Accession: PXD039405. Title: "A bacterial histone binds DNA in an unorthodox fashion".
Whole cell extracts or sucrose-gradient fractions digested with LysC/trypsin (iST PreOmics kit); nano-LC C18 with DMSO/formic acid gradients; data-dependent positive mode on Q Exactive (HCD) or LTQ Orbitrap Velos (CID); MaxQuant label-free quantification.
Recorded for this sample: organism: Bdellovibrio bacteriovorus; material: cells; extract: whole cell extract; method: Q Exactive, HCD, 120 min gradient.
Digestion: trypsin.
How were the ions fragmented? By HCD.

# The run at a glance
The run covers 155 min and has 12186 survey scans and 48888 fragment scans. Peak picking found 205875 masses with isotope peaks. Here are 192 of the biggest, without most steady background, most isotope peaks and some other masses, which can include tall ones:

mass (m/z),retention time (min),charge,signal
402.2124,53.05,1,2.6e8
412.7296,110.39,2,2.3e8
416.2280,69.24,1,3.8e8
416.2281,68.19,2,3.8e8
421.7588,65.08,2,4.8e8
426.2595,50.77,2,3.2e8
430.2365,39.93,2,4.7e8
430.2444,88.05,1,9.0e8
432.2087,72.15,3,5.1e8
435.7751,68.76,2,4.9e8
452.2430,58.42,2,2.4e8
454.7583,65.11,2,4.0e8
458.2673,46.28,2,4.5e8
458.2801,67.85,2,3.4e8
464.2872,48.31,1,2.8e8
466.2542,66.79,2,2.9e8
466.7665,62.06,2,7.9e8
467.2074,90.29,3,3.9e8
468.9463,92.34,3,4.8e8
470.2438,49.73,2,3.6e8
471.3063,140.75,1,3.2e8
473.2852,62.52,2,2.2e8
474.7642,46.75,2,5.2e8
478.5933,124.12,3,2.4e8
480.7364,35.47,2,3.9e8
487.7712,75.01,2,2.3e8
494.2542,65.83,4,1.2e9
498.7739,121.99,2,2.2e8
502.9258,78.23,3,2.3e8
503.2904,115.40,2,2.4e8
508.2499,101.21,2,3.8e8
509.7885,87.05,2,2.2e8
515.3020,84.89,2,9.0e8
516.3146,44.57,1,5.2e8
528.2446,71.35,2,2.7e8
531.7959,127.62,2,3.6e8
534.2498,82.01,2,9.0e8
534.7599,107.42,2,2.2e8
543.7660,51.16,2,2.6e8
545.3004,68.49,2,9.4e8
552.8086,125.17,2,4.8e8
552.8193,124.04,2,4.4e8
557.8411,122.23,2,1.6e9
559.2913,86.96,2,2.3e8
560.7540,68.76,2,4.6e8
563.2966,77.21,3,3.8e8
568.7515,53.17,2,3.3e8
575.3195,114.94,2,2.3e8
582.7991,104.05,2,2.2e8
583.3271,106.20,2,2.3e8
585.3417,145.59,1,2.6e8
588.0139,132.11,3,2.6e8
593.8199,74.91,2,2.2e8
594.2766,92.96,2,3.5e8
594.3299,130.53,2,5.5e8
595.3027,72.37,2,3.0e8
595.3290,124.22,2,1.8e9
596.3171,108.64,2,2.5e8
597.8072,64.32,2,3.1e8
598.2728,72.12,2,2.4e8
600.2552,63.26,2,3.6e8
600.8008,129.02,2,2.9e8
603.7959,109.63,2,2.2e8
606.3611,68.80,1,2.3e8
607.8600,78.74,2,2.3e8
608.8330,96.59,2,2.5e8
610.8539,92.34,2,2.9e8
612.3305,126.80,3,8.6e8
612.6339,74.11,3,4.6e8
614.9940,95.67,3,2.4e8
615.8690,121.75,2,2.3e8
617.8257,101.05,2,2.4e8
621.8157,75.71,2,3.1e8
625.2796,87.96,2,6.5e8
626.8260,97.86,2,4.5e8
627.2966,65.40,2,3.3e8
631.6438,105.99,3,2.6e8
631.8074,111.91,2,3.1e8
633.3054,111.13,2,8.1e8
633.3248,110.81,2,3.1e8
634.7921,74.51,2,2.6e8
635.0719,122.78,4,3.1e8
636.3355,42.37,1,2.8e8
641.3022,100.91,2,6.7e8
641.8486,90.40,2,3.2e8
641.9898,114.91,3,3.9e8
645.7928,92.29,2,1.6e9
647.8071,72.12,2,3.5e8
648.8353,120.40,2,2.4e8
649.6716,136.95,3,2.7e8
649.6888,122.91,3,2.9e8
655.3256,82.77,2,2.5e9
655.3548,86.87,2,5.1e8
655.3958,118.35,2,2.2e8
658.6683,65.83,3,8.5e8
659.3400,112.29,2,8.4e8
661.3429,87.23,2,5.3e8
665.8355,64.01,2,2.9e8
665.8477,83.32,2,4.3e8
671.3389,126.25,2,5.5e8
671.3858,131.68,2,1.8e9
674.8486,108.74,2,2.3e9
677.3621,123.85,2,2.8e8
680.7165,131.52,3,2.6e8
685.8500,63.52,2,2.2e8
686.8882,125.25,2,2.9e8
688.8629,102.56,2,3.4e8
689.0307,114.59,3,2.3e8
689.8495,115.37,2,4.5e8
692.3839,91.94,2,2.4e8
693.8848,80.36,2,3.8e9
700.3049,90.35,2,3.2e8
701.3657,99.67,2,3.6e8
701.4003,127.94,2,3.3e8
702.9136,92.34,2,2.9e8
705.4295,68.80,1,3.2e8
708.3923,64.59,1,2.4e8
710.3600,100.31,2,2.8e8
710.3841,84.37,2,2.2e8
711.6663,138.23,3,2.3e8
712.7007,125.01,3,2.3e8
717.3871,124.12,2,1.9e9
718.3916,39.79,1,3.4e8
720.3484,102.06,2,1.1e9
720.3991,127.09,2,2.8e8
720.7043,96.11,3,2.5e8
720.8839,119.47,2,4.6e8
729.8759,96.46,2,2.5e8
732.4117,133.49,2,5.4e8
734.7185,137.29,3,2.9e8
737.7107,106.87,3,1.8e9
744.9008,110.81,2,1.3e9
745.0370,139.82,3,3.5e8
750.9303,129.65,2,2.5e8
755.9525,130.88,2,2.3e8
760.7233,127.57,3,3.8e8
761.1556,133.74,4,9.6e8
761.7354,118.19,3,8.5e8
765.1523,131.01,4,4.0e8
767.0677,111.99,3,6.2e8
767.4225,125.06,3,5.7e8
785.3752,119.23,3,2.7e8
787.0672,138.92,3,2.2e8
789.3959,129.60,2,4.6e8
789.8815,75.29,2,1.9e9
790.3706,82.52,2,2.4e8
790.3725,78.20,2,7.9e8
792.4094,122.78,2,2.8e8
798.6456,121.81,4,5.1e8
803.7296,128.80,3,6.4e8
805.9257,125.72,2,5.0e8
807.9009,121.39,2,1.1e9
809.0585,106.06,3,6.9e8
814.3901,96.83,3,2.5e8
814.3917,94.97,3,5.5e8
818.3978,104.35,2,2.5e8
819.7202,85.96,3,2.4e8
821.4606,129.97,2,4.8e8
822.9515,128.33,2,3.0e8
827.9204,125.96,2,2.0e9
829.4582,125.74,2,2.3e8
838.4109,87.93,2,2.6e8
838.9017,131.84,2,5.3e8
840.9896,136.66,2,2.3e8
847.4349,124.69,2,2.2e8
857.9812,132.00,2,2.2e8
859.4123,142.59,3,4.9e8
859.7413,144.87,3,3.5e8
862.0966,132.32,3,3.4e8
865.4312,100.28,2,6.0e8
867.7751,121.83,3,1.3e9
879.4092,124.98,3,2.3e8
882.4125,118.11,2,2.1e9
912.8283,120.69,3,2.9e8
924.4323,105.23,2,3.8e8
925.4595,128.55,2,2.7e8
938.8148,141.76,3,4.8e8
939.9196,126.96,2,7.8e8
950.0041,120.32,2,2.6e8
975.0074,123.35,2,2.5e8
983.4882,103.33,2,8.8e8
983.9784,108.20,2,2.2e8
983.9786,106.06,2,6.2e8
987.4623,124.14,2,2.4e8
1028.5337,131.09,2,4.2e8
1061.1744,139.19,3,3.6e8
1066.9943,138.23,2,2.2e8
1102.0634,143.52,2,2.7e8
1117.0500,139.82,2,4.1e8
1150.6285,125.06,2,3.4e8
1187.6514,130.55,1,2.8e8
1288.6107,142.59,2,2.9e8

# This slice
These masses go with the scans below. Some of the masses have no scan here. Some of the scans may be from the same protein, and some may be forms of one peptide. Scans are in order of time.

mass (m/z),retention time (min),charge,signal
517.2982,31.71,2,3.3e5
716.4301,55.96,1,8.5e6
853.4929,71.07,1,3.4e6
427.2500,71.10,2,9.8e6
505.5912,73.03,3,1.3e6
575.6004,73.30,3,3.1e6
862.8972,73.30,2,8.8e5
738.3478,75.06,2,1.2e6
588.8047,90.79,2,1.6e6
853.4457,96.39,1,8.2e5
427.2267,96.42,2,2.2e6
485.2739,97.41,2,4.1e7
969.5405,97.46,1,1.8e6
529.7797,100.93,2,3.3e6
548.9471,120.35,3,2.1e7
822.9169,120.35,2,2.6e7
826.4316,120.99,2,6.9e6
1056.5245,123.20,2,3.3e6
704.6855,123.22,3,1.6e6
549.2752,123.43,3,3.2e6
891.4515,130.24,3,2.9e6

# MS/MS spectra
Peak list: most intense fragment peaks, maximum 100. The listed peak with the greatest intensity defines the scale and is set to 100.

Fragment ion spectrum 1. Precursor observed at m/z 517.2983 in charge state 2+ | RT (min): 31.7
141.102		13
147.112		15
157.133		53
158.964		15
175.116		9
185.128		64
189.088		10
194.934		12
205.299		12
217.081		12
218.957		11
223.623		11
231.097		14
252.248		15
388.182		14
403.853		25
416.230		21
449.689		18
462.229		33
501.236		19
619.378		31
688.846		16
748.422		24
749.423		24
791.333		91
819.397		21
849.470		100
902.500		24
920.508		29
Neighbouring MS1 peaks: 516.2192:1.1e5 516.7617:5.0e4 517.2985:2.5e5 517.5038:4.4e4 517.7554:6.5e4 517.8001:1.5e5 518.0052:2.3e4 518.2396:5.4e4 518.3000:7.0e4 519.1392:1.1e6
Ions assigned: y1 at 147.112, a2 at 157.133, b2 at 185.128, int(TE) at 231.097, y7-H2O++ at 416.230, y5 at 619.378, y6 at 748.422, y7 at 849.470, y8-H2O at 902.500, y8 at 920.508
Likeliest peptide: IATETK(+57.02)VSK
Conf.: 70%

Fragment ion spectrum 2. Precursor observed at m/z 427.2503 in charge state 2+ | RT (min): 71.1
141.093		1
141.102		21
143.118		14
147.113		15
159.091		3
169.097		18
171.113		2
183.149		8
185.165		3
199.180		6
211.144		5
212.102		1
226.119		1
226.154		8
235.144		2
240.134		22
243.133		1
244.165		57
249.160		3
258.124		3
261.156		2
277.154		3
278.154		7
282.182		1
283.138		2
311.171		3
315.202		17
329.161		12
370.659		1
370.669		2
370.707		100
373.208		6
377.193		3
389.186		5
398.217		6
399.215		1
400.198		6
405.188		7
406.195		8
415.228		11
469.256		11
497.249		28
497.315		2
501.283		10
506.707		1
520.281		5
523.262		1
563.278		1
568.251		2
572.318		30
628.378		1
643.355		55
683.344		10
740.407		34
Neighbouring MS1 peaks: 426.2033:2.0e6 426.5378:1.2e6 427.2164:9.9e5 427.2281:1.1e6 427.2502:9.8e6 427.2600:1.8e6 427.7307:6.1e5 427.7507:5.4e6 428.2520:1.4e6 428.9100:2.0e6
Ions assigned: int(PA-CO) at 141.102, y1 at 147.113, imm W at 159.091, int(PA) at 169.097, a2 at 183.149, b2 at 211.144, y2-H2O at 226.154, int(PAA) at 240.134, y2 at 244.165, int(AW) at 258.124, b3 at 282.182, y3 at 315.202, int(AAW) at 329.161, y7++ at 370.707, int(AAWA) at 400.198, int(PAAWA) at 497.249, y4 at 501.283, y5 at 572.318, y6 at 643.355, y7 at 740.407
Likeliest peptide: IPAAWAPK
Conf.: 99%

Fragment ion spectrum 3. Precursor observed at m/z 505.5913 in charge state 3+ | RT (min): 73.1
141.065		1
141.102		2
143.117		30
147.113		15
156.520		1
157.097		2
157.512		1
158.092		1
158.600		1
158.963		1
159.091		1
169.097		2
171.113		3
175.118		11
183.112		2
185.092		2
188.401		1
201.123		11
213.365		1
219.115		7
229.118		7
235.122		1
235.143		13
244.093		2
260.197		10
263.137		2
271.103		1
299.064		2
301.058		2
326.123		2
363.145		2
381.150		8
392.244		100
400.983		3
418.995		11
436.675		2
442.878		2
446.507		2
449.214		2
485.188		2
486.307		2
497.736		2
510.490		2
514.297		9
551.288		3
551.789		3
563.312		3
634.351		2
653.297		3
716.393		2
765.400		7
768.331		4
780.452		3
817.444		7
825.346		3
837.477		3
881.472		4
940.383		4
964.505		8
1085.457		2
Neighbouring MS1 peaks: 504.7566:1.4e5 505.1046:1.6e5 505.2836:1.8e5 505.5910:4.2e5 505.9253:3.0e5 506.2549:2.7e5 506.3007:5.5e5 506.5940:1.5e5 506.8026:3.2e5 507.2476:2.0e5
Ions assigned: a2 at 143.117, y1 at 147.113, b2 at 171.113, y2 at 260.197, int(DQH) at 381.150, y9++ at 551.288, y9++ isotope at 551.789, y6 at 716.393, y7 at 817.444, y8 at 964.505
Likeliest peptide: GIDQHFTNENVLK
Conf.: 99%

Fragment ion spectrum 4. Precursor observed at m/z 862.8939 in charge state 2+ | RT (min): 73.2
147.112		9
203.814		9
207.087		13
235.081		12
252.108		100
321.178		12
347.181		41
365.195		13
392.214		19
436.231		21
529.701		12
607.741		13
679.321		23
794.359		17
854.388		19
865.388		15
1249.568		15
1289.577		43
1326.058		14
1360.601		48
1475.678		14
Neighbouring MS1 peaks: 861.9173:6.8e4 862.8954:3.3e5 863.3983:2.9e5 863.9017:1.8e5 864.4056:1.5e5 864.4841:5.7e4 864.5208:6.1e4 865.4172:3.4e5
Ions assigned: y1 at 147.112, b2-NH3 at 235.081, b2 at 252.108, y3 at 321.178, b3-H2O at 347.181, b3 at 365.195, y4 at 392.214, b4 at 436.231, y7 at 679.321, y8 at 794.359, p-NH3++ at 854.388, y9 at 865.388, y13 at 1289.577, y14 at 1360.601
Likeliest peptide: HNIAGGYFADATDASSK
Conf.: 99%

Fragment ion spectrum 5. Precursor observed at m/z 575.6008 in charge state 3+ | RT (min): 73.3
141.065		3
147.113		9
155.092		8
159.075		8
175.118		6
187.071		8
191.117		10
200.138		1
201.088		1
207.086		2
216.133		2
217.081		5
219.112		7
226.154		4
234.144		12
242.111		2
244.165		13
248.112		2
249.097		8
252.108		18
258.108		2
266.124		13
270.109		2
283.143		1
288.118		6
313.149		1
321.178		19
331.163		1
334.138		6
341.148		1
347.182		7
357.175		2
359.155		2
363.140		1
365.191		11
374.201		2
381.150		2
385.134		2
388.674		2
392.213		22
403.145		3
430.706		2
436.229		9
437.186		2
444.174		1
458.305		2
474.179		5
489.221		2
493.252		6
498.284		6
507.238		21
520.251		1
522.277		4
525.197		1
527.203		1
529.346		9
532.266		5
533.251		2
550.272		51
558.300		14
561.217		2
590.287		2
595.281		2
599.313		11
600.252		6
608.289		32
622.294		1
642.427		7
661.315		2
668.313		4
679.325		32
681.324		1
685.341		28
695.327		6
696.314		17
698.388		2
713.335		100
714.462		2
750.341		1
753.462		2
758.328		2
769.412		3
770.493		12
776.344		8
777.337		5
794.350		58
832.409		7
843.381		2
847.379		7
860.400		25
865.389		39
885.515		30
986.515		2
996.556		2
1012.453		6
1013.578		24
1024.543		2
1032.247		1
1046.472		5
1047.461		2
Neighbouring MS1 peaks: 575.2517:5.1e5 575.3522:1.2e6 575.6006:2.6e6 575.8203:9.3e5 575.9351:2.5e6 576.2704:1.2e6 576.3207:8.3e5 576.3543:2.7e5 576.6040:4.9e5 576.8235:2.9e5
Same neutral mass as scan 4, in a different charge state and at about the same time. The peaks in common include that scan's b3, b4, y1, y3, y4, y7, y8 and y9.
Ions assigned: int(AS-H2O) at 141.065, y1 at 147.113, int(AS) at 159.075, int(AD) at 187.071, int(FA-CO) at 191.117, y2-H2O at 216.133, int(TD) at 217.081, int(FA) at 219.112, y2 at 234.144, b2 at 252.108, int(ADA) at 258.108, int(DAT-H2O) at 270.109, int(DAT) at 288.118, y3 at 321.178, y7-H2O++ at 331.163, int(FAD) at 334.138, b3-H2O at 347.182, b7++ at 357.175, int(ADAT) at 359.155, b3 at 365.191, y4-H2O at 374.201, y8-H2O++ at 388.674, y4 at 392.213, int(DATD) at 403.145, b8++ at 430.706, b4 at 436.229, b5 at 493.252, y5 at 507.238, a6 at 522.277, b6-H2O at 532.266, b6-NH3 at 533.251, b6 at 550.272, y6 at 608.289, y7-H2O at 661.315, y7 at 679.325, a7 at 685.341, b7-H2O at 695.327, b7-NH3 at 696.314, b7 at 713.335, y8-H2O at 776.344, y8 at 794.350, a8 at 832.409, b8-NH3 at 843.381, y9-H2O at 847.379, b8 at 860.400, y9 at 865.389, y10 at 1012.453, b10 at 1046.472
Likeliest peptide: HNIAGGYFADATDASSK
Conf.: 99%

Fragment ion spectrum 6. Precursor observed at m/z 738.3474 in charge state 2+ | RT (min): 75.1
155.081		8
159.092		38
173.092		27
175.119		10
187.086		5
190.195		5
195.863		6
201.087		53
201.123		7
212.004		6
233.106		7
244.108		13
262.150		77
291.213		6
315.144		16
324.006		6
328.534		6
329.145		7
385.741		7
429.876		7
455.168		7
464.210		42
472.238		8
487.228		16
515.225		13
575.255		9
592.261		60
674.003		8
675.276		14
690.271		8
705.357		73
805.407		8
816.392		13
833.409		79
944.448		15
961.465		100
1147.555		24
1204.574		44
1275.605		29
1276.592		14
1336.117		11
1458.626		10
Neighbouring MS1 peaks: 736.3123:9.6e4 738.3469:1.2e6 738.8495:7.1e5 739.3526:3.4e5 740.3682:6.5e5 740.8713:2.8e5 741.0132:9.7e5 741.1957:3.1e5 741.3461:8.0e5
Ions assigned: imm W at 159.092, a2 at 173.092, y1 at 175.119, b2 at 201.087, int(GW) at 244.108, y2 at 262.150, int(WQ) at 315.144, b4 at 329.145, y4 at 464.210, a5 at 487.228, b5 at 515.225, y6 at 705.357, y7 at 833.409, y8-NH3 at 944.448, y8 at 961.465, y9 at 1147.555, y10 at 1204.574, y11 at 1275.605
Likeliest peptide: AEAGWQQLQSDSR
Conf.: 99%

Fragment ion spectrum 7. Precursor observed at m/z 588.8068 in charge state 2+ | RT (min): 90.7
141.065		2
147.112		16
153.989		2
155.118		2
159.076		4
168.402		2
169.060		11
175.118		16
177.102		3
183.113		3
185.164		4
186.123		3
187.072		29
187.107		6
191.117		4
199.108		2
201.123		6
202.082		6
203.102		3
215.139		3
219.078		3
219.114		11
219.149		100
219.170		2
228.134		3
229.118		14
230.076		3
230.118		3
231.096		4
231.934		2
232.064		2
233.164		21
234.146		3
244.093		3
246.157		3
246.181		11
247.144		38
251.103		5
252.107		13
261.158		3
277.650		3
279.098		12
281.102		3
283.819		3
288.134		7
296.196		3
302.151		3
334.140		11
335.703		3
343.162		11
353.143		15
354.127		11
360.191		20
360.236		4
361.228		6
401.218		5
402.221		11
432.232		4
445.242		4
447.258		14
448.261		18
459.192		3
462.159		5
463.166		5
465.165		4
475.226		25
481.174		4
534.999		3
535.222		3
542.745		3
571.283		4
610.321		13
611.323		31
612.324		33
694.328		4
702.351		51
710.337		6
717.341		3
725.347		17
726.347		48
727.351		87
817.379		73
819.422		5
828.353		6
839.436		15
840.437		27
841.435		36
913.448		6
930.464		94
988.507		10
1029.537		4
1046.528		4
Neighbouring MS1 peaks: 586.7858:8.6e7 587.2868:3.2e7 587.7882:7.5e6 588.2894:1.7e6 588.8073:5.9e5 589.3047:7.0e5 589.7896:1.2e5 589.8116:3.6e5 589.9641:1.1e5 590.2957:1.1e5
Ions assigned: y1 at 175.118, a2 at 219.149, y2 at 246.157, b2 at 247.144, int(IDN) at 343.162, y4 at 475.226, b5-H2O at 571.283, y6 at 702.351, y7 at 817.379, b8-H2O at 913.448, y8 at 930.464, y9 at 1029.537
Likeliest peptide: FVIDNIDNAR
Conf.: 99%

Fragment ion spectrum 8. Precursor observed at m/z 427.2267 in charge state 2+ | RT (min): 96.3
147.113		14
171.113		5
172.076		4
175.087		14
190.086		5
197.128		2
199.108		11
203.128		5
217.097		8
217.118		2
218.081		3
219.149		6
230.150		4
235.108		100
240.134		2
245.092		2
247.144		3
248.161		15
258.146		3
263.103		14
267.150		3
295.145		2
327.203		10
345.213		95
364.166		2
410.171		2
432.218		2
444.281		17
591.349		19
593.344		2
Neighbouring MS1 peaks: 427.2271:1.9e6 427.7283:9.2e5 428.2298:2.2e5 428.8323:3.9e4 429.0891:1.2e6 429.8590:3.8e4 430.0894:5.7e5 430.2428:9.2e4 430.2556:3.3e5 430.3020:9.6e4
Ions assigned: y1 at 147.113, int(PT-CO) at 171.113, int(VP) at 197.128, int(PT) at 199.108, int(FV-CO) at 219.149, y2-H2O at 230.150, a2 at 235.108, b2-H2O at 245.092, int(FV) at 247.144, y2 at 248.161, b2 at 263.103, int(FF-CO) at 267.150, int(FF) at 295.145, y3-H2O at 327.203, y3 at 345.213, b3 at 410.171, y4 at 444.281, y5 at 591.349
Likeliest peptide: DFFVPTK
Conf.: 99%

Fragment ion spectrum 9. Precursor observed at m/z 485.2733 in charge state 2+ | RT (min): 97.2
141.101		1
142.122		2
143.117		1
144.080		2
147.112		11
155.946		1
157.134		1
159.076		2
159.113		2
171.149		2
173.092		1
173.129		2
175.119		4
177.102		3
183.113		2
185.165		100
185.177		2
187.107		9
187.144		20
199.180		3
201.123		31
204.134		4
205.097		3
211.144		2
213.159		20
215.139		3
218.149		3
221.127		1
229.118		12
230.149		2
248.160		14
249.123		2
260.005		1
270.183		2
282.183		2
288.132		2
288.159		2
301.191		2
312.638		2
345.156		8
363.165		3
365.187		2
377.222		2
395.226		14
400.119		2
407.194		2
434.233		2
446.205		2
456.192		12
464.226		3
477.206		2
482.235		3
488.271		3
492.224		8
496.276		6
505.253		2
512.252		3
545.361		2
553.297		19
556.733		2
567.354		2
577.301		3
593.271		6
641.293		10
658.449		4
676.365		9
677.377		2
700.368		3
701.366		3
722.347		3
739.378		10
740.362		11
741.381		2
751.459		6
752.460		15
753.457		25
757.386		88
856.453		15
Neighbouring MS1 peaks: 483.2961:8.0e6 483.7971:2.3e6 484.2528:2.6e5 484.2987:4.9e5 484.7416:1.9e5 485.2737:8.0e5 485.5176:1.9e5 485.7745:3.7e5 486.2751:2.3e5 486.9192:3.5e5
Ions assigned: y1 at 147.112, int(GT) at 159.076, int(GF-CO) at 177.102, a2 at 185.165, int(GF) at 205.097, b2 at 213.159, int(TF-CO) at 221.127, y2-H2O at 230.149, y2 at 248.160, int(TF) at 249.123, b3 at 270.183, int(GFGT) at 363.165, y3-H2O at 377.222, y3 at 395.226, int(GTFT) at 407.194, y4 at 496.276, y5 at 553.297, y6 at 700.368, y7-H2O at 739.378, y7-NH3 at 740.362, y7 at 757.386, y8 at 856.453
Likeliest peptide: LVGFGTFTK
Conf.: 99%

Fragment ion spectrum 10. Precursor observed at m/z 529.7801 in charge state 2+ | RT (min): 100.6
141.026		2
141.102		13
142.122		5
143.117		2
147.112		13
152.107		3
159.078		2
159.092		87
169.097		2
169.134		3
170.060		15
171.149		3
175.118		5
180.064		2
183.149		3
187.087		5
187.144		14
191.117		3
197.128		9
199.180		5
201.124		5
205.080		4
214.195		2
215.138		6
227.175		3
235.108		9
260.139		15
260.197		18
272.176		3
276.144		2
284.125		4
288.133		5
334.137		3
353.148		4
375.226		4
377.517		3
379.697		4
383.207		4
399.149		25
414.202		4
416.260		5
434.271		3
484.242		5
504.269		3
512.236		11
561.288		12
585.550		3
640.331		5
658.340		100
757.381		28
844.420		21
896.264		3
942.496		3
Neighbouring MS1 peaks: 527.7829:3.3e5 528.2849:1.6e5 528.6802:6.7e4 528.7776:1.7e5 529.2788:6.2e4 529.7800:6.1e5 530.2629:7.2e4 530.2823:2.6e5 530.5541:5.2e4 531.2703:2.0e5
Ions assigned: y1 at 147.112, imm W at 159.092, a2 at 187.144, b2-H2O at 197.128, b2 at 215.138, int(TW-CO) at 260.139, y2 at 260.197, int(PGE) at 284.125, int(TW) at 288.133, y3 at 375.226, b3-H2O at 383.207, int(PGED) at 399.149, y7-NH3++ at 414.202, y4 at 504.269, int(PGEDL) at 512.236, y5 at 561.288, y6-H2O at 640.331, y6 at 658.340, y7 at 844.420
Likeliest peptide: LTWPGEDLK
Conf.: 99%

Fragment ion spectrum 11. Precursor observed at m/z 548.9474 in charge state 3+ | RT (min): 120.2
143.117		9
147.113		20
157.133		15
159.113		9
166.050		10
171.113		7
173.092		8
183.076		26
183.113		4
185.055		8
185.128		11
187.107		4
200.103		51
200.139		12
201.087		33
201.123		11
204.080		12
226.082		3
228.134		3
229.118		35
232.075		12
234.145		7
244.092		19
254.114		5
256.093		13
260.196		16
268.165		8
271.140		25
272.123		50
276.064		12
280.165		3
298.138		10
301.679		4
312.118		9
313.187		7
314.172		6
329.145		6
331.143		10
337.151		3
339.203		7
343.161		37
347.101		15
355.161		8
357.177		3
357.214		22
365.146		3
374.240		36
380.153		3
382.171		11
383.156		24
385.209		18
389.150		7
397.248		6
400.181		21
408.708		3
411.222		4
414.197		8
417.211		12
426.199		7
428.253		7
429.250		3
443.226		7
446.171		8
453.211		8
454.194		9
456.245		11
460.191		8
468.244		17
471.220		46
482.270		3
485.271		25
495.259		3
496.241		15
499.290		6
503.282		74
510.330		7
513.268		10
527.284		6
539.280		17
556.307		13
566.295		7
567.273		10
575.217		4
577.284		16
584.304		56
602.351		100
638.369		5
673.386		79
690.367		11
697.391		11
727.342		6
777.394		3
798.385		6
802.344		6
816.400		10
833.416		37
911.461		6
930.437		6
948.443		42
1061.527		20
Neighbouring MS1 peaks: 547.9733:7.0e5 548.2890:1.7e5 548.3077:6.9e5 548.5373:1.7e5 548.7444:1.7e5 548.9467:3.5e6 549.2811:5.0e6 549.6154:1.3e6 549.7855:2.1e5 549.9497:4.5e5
Ions assigned: int(AV-CO) at 143.117, y1 at 147.113, int(AI-CO) at 157.133, int(AV) at 171.113, int(AE-CO) at 173.092, b2-NH3 at 183.076, int(AI) at 185.128, b2 at 200.103, int(NI-CO) at 200.139, int(AE) at 201.087, int(LD-CO) at 201.123, int(C(+57.02)A-CO) at 204.080, int(EN-H2O) at 226.082, int(NI) at 228.134, int(LD) at 229.118, int(C(+57.02)A) at 232.075, int(EN) at 244.092, b3-NH3 at 254.114, y2 at 260.196, b3 at 271.140, int(AEA) at 272.123, int(DC(+57.02)) at 276.064, y5++ at 301.679, int(EAI) at 314.172, int(QAE) at 329.145, int(C(+57.02)AV) at 331.143, int(VEN) at 343.161, int(DC(+57.02)A) at 347.101, int(ENI) at 357.177, y3-NH3 at 357.214, y3 at 374.240, b4-H2O at 382.171, b4-NH3 at 383.156, int(AEAI) at 385.209, int(LDC(+57.02)) at 389.150, b4 at 400.181, int(AVEN) at 414.197, y7++ at 417.211, a5 at 443.226, int(DC(+57.02)AV) at 446.171, b5-H2O at 453.211, b5-NH3 at 454.194, int(VENI) at 456.245, b5 at 471.220, y4-H2O at 485.271, y4 at 503.282, a6 at 556.307, b6-H2O at 566.295, b6-NH3 at 567.273, b6 at 584.304, y5 at 602.351, y6 at 673.386, b7 at 697.391, y7 at 833.416, y8-H2O at 930.437, y8 at 948.443, y9 at 1061.527
Likeliest peptide: AQAEAILDC(+57.02)AVENIK
Conf.: 99%
Likely interfering peptide: IPVTVLGGAGSLDDISK [z=3] - y2 at 234.145, b5 at 510.330, y5 at 577.284, y6 at 690.367, y7 at 777.394

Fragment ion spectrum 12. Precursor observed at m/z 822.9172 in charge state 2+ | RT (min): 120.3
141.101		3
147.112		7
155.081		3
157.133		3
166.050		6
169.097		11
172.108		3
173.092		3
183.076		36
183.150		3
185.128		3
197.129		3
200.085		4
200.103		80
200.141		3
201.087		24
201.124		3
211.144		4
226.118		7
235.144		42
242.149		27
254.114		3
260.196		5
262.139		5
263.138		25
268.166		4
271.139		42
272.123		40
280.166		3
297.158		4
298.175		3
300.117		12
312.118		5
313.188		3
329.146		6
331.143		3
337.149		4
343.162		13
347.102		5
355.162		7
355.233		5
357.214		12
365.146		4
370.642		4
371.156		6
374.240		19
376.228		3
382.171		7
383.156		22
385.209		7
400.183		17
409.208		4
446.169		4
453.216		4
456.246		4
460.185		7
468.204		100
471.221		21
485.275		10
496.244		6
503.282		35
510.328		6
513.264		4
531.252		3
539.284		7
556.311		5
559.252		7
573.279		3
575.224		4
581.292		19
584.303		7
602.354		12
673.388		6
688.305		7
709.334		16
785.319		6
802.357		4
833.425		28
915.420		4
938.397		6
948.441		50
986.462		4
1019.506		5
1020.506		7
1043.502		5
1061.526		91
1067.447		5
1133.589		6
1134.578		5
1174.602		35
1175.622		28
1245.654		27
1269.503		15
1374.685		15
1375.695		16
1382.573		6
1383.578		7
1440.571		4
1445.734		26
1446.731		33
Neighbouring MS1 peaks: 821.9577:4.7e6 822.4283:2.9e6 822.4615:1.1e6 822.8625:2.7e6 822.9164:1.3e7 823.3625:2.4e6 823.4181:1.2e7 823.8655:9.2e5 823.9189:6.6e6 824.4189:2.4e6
Same neutral mass as scan 11, in a different charge state and at about the same time. The peaks in common include that scan's y2, y3, y4, y5, y6, y7, y8 and y9.
Ions assigned: y1 at 147.112, int(AI-CO) at 157.133, a2 at 172.108, int(AE-CO) at 173.092, b2-NH3 at 183.076, int(AI) at 185.128, b2 at 200.103, int(AE) at 201.087, b3-NH3 at 254.114, y2 at 260.196, b3 at 271.139, int(AEA) at 272.123, int(QAE) at 329.146, int(C(+57.02)AV) at 331.143, int(VEN) at 343.162, int(DC(+57.02)A) at 347.102, y3-NH3 at 357.214, y3 at 374.240, b4-H2O at 382.171, b4-NH3 at 383.156, int(AEAI) at 385.209, b4 at 400.183, int(DC(+57.02)AV) at 446.169, b5-H2O at 453.216, int(VENI) at 456.246, int(LDC(+57.02)A) at 460.185, b5 at 471.221, y4-H2O at 485.275, y4 at 503.282, a6 at 556.311, b6 at 584.303, y5 at 602.354, y6 at 673.388, y7 at 833.425, y8 at 948.441, y9 at 1061.526, y10 at 1174.602, y11 at 1245.654, y12 at 1374.685, y12 isotope at 1375.695, y13 at 1445.734, y13 isotope at 1446.731
Likeliest peptide: AQAEAILDC(+57.02)AVENIK
Conf.: 99%

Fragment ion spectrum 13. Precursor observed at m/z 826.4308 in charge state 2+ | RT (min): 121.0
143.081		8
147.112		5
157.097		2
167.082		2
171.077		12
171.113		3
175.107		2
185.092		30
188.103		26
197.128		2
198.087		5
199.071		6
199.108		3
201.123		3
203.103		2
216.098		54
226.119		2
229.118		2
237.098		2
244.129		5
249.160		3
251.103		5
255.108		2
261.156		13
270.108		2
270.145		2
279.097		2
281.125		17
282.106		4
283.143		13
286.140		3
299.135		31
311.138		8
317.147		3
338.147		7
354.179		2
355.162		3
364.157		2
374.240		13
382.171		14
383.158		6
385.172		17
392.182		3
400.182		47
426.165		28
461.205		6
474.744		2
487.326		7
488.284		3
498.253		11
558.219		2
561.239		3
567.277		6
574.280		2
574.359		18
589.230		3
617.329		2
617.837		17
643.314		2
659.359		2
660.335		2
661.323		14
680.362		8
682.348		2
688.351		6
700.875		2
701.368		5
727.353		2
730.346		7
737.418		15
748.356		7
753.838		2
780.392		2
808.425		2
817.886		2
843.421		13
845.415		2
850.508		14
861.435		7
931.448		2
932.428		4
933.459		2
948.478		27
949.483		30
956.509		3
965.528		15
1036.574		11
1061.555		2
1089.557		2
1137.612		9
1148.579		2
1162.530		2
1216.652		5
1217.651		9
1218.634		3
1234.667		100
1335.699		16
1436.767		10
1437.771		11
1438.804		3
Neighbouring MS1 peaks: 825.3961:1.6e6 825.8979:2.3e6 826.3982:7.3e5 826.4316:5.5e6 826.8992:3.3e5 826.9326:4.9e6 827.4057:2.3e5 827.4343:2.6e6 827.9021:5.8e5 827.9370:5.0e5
Ions assigned: y1 at 147.112, int(TP-CO) at 171.113, int(TT-CO) at 175.107, int(TT-H2O) at 185.092, a2 at 188.103, b2-H2O at 198.087, b2-NH3 at 199.071, int(TP) at 199.108, int(SI) at 201.123, int(TT) at 203.103, b2 at 216.098, int(DL) at 229.118, y2-NH3 at 244.129, int(YS) at 251.103, y2 at 261.156, int(PTA) at 270.145, b3-H2O at 299.135, b3 at 317.147, y3 at 374.240, int(PTAD) at 385.172, int(DLY) at 392.182, b4-H2O at 400.182, y4 at 487.326, int(PTADL) at 498.253, y5 at 574.359, y11++ at 617.837, y12-H2O++ at 659.359, int(PTADLY) at 661.323, y6 at 737.418, y7 at 850.508, y8 at 965.528, y9 at 1036.574, y10 at 1137.612, y11-H2O at 1216.652, y11-NH3 at 1217.651, y11 at 1234.667, y12 at 1335.699, y13 at 1436.767, y13 isotope at 1437.771
Likeliest peptide: NTTTPTADLYSILNK
Conf.: 99%
Likely interfering peptide: YFDYIPAYENLNK [z=2] - b2 at 311.138, b3 at 426.165, y4 at 488.284, b4 at 589.230, y5 at 617.329, y6 at 780.392, y8 at 948.478, y9 at 1061.555

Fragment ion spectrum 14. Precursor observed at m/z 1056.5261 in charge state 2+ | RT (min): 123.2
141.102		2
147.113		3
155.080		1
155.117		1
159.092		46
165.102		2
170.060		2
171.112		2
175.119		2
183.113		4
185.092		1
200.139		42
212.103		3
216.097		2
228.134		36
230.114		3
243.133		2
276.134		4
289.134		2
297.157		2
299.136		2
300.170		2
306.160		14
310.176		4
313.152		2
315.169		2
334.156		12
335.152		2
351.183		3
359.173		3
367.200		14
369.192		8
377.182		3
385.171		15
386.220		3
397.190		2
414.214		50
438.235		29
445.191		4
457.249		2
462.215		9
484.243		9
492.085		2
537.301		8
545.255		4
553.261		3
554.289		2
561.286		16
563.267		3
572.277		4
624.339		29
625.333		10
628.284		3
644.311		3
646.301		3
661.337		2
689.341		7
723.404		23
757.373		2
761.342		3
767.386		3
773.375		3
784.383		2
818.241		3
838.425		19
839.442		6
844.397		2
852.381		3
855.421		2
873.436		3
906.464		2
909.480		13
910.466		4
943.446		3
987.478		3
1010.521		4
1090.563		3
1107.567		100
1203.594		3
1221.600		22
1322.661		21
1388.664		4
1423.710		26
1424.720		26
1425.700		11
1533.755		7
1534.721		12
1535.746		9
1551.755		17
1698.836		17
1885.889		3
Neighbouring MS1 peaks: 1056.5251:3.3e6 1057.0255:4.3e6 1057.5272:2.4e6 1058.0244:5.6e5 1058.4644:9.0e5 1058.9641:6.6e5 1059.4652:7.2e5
Ions assigned: y1 at 147.113, imm W at 159.092, int(VA) at 171.112, a2 at 200.139, int(NP) at 212.103, int(TN) at 216.097, b2 at 228.134, int(QT) at 230.114, int(FQ) at 276.134, int(IW) at 300.170, int(WF-CO) at 306.160, y2 at 310.176, int(TNP) at 313.152, int(SVAG) at 315.169, int(WF) at 334.156, int(FQT-H2O) at 359.173, y3 at 367.200, int(FQT) at 377.182, int(PTAD) at 385.171, a3 at 386.220, b3-NH3 at 397.190, b3 at 414.214, y4 at 438.235, int(WFQ) at 462.215, int(PTADV) at 484.243, y5 at 537.301, y11++ at 554.289, b4 at 561.286, y6 at 624.339, b5 at 689.341, y7 at 723.404, y15-H2O++ at 767.386, b6-NH3 at 773.375, y8 at 838.425, b7-H2O at 873.436, y9 at 909.480, b8-H2O at 987.478, y10 at 1010.521, y11 at 1107.567, b10 at 1203.594, y12 at 1221.600, y13 at 1322.661, y14 at 1423.710, y14 isotope at 1424.720, y15-H2O at 1533.755, y15-NH3 at 1534.721, y15 at 1551.755, y16 at 1698.836
Likeliest peptide: NIWFQTTNPTADVSVAGYK
Conf.: 99%

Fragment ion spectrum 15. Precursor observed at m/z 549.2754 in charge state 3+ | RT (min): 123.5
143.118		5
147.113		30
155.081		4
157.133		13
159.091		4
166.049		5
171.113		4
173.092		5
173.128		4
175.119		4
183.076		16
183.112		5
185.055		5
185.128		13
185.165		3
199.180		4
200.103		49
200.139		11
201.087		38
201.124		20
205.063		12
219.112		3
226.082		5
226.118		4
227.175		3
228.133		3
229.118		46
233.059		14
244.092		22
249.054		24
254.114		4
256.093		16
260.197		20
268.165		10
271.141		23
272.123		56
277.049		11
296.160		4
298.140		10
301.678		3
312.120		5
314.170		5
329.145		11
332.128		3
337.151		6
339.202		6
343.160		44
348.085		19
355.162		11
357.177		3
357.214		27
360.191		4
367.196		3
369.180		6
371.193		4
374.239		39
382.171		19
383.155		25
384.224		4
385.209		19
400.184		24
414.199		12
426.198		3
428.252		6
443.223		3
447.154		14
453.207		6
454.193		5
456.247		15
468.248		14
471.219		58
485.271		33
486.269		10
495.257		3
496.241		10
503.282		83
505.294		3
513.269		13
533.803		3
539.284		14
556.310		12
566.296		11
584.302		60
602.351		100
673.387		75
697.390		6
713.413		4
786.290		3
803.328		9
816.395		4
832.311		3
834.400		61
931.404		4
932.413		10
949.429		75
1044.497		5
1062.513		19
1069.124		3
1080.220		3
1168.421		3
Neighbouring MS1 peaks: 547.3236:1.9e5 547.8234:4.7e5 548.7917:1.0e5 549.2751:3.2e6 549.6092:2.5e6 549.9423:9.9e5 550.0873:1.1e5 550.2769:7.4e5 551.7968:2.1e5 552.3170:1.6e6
Ions assigned: nothing assigned
Likeliest peptide: no reliable match

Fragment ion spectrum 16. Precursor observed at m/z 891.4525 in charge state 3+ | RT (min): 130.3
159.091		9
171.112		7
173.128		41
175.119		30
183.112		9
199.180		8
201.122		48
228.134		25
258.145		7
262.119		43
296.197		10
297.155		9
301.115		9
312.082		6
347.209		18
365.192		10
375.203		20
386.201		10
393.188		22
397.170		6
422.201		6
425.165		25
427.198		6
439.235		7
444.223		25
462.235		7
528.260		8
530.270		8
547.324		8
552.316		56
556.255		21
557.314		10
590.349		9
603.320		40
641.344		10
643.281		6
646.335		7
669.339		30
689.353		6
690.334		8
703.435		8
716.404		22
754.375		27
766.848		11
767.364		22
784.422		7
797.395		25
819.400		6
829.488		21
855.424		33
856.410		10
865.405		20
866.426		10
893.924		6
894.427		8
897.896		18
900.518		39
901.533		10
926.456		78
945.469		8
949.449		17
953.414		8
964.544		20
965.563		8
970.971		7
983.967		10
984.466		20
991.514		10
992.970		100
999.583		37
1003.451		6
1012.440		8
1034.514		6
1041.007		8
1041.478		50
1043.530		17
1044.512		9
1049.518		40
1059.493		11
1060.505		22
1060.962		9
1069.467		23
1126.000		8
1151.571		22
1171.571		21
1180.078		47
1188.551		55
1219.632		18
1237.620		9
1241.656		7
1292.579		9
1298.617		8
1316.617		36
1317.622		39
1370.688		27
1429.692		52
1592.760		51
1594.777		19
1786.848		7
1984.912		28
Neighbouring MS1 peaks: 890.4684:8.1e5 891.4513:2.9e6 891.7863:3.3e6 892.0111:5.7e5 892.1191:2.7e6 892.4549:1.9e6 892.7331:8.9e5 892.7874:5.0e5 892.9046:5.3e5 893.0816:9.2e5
Ions assigned: int(IG) at 171.112, a2 at 173.128, y1 at 175.119, b2-H2O at 183.112, b2 at 201.122, int(IGG) at 228.134, int(SIG) at 258.145, int(GGF) at 262.119, b3-H2O at 296.197, int(IGGF) at 375.203, int(PTGH) at 393.188, y3-NH3 at 422.201, y3 at 439.235, y4 at 552.316, int(PTGHY) at 556.255, b6-H2O at 557.314, int(PTGHYL) at 669.339, y6 at 754.375, y7 at 855.424, y14-H2O++ at 856.410, y14++ at 865.405, y15++ at 893.924, y15++ isotope at 894.427, y8 at 926.456, y17-H2O++ at 983.967, y17-NH3++ at 984.466, y17++ at 992.970, y18-NH3++ at 1041.007, y9 at 1041.478, y18++ at 1049.518, y20++ at 1151.571, y21-NH3++ at 1171.571, y21++ at 1180.078, y10 at 1188.551, y11-H2O at 1298.617, y11 at 1316.617, y11 isotope at 1317.622, y12 at 1429.692, y13 at 1592.760, y15 at 1786.848, y17 at 1984.912
Likeliest peptide: LSIGGFLPTGHYLQFDATSDLYTR
Conf.: 99%

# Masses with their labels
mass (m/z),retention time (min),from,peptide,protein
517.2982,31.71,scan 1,IATETK(+57.02)VSK (uncertain),"Putative DNA-binding protein HU-beta (Q6MI01), if the peptide is right"
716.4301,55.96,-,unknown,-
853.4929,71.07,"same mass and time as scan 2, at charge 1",IPAAWAPK,Putative DNA-binding protein HU-beta (Q6MI01)
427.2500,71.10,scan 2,IPAAWAPK,Putative DNA-binding protein HU-beta (Q6MI01)
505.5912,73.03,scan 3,GIDQHFTNENVLK,Uncharacterized protein (Q6MHU6)
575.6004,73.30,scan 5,HNIAGGYFADATDASSK,Fibrinogen C-terminal domain-containing protein (Q6MK33)
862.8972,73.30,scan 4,HNIAGGYFADATDASSK,Fibrinogen C-terminal domain-containing protein (Q6MK33)
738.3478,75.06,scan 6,AEAGWQQLQSDSR,Uncharacterized protein (Q6MHU6)
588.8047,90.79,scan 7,FVIDNIDNAR,Uncharacterized protein (Q6MHU6)
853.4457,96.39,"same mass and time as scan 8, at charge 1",DFFVPTK,Fibrinogen C-terminal domain-containing protein (Q6MK33)
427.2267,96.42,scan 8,DFFVPTK,Fibrinogen C-terminal domain-containing protein (Q6MK33)
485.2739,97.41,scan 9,LVGFGTFTK,Putative DNA-binding protein HU-beta (Q6MI01)
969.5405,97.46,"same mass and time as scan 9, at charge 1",LVGFGTFTK,Putative DNA-binding protein HU-beta (Q6MI01)
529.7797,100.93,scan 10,LTWPGEDLK,Fibrinogen C-terminal domain-containing protein (Q6MK33)
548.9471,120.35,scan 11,AQAEAILDC(+57.02)AVENIK,Putative DNA-binding protein HU-beta (Q6MI01)
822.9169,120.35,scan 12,AQAEAILDC(+57.02)AVENIK,Putative DNA-binding protein HU-beta (Q6MI01)
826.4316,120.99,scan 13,NTTTPTADLYSILNK,Fibrinogen C-terminal domain-containing protein (Q6MK33)
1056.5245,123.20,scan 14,NIWFQTTNPTADVSVAGYK,Fibrinogen C-terminal domain-containing protein (Q6MK33)
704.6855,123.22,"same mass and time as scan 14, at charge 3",NIWFQTTNPTADVSVAGYK,Fibrinogen C-terminal domain-containing protein (Q6MK33)
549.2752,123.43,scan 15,unknown,-
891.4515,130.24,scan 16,LSIGGFLPTGHYLQFDATSDLYTR,Uncharacterized protein (Q6MHU6)

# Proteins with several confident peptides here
- Scans 2, 9, 11 and 12: 3 peptides of Putative DNA-binding protein HU-beta (Bd3382, Q6MI01). These scans cover residues 19-33, 44-52 and 71-78 of its 90 residues. Scan 1 may belong here too.
- Scans 3, 6, 7 and 16: 4 peptides of Uncharacterized protein (Bd3440, Q6MHU6). These scans cover residues 123-146, 161-183 and 191-203 of its 375 residues.
- Scans 4, 5, 8, 10, 13 and 14: 5 peptides of Fibrinogen C-terminal domain-containing protein (Bd2581, Q6MK33). These scans cover residues 54-60, 128-159 and 174-201 of its 475 residues.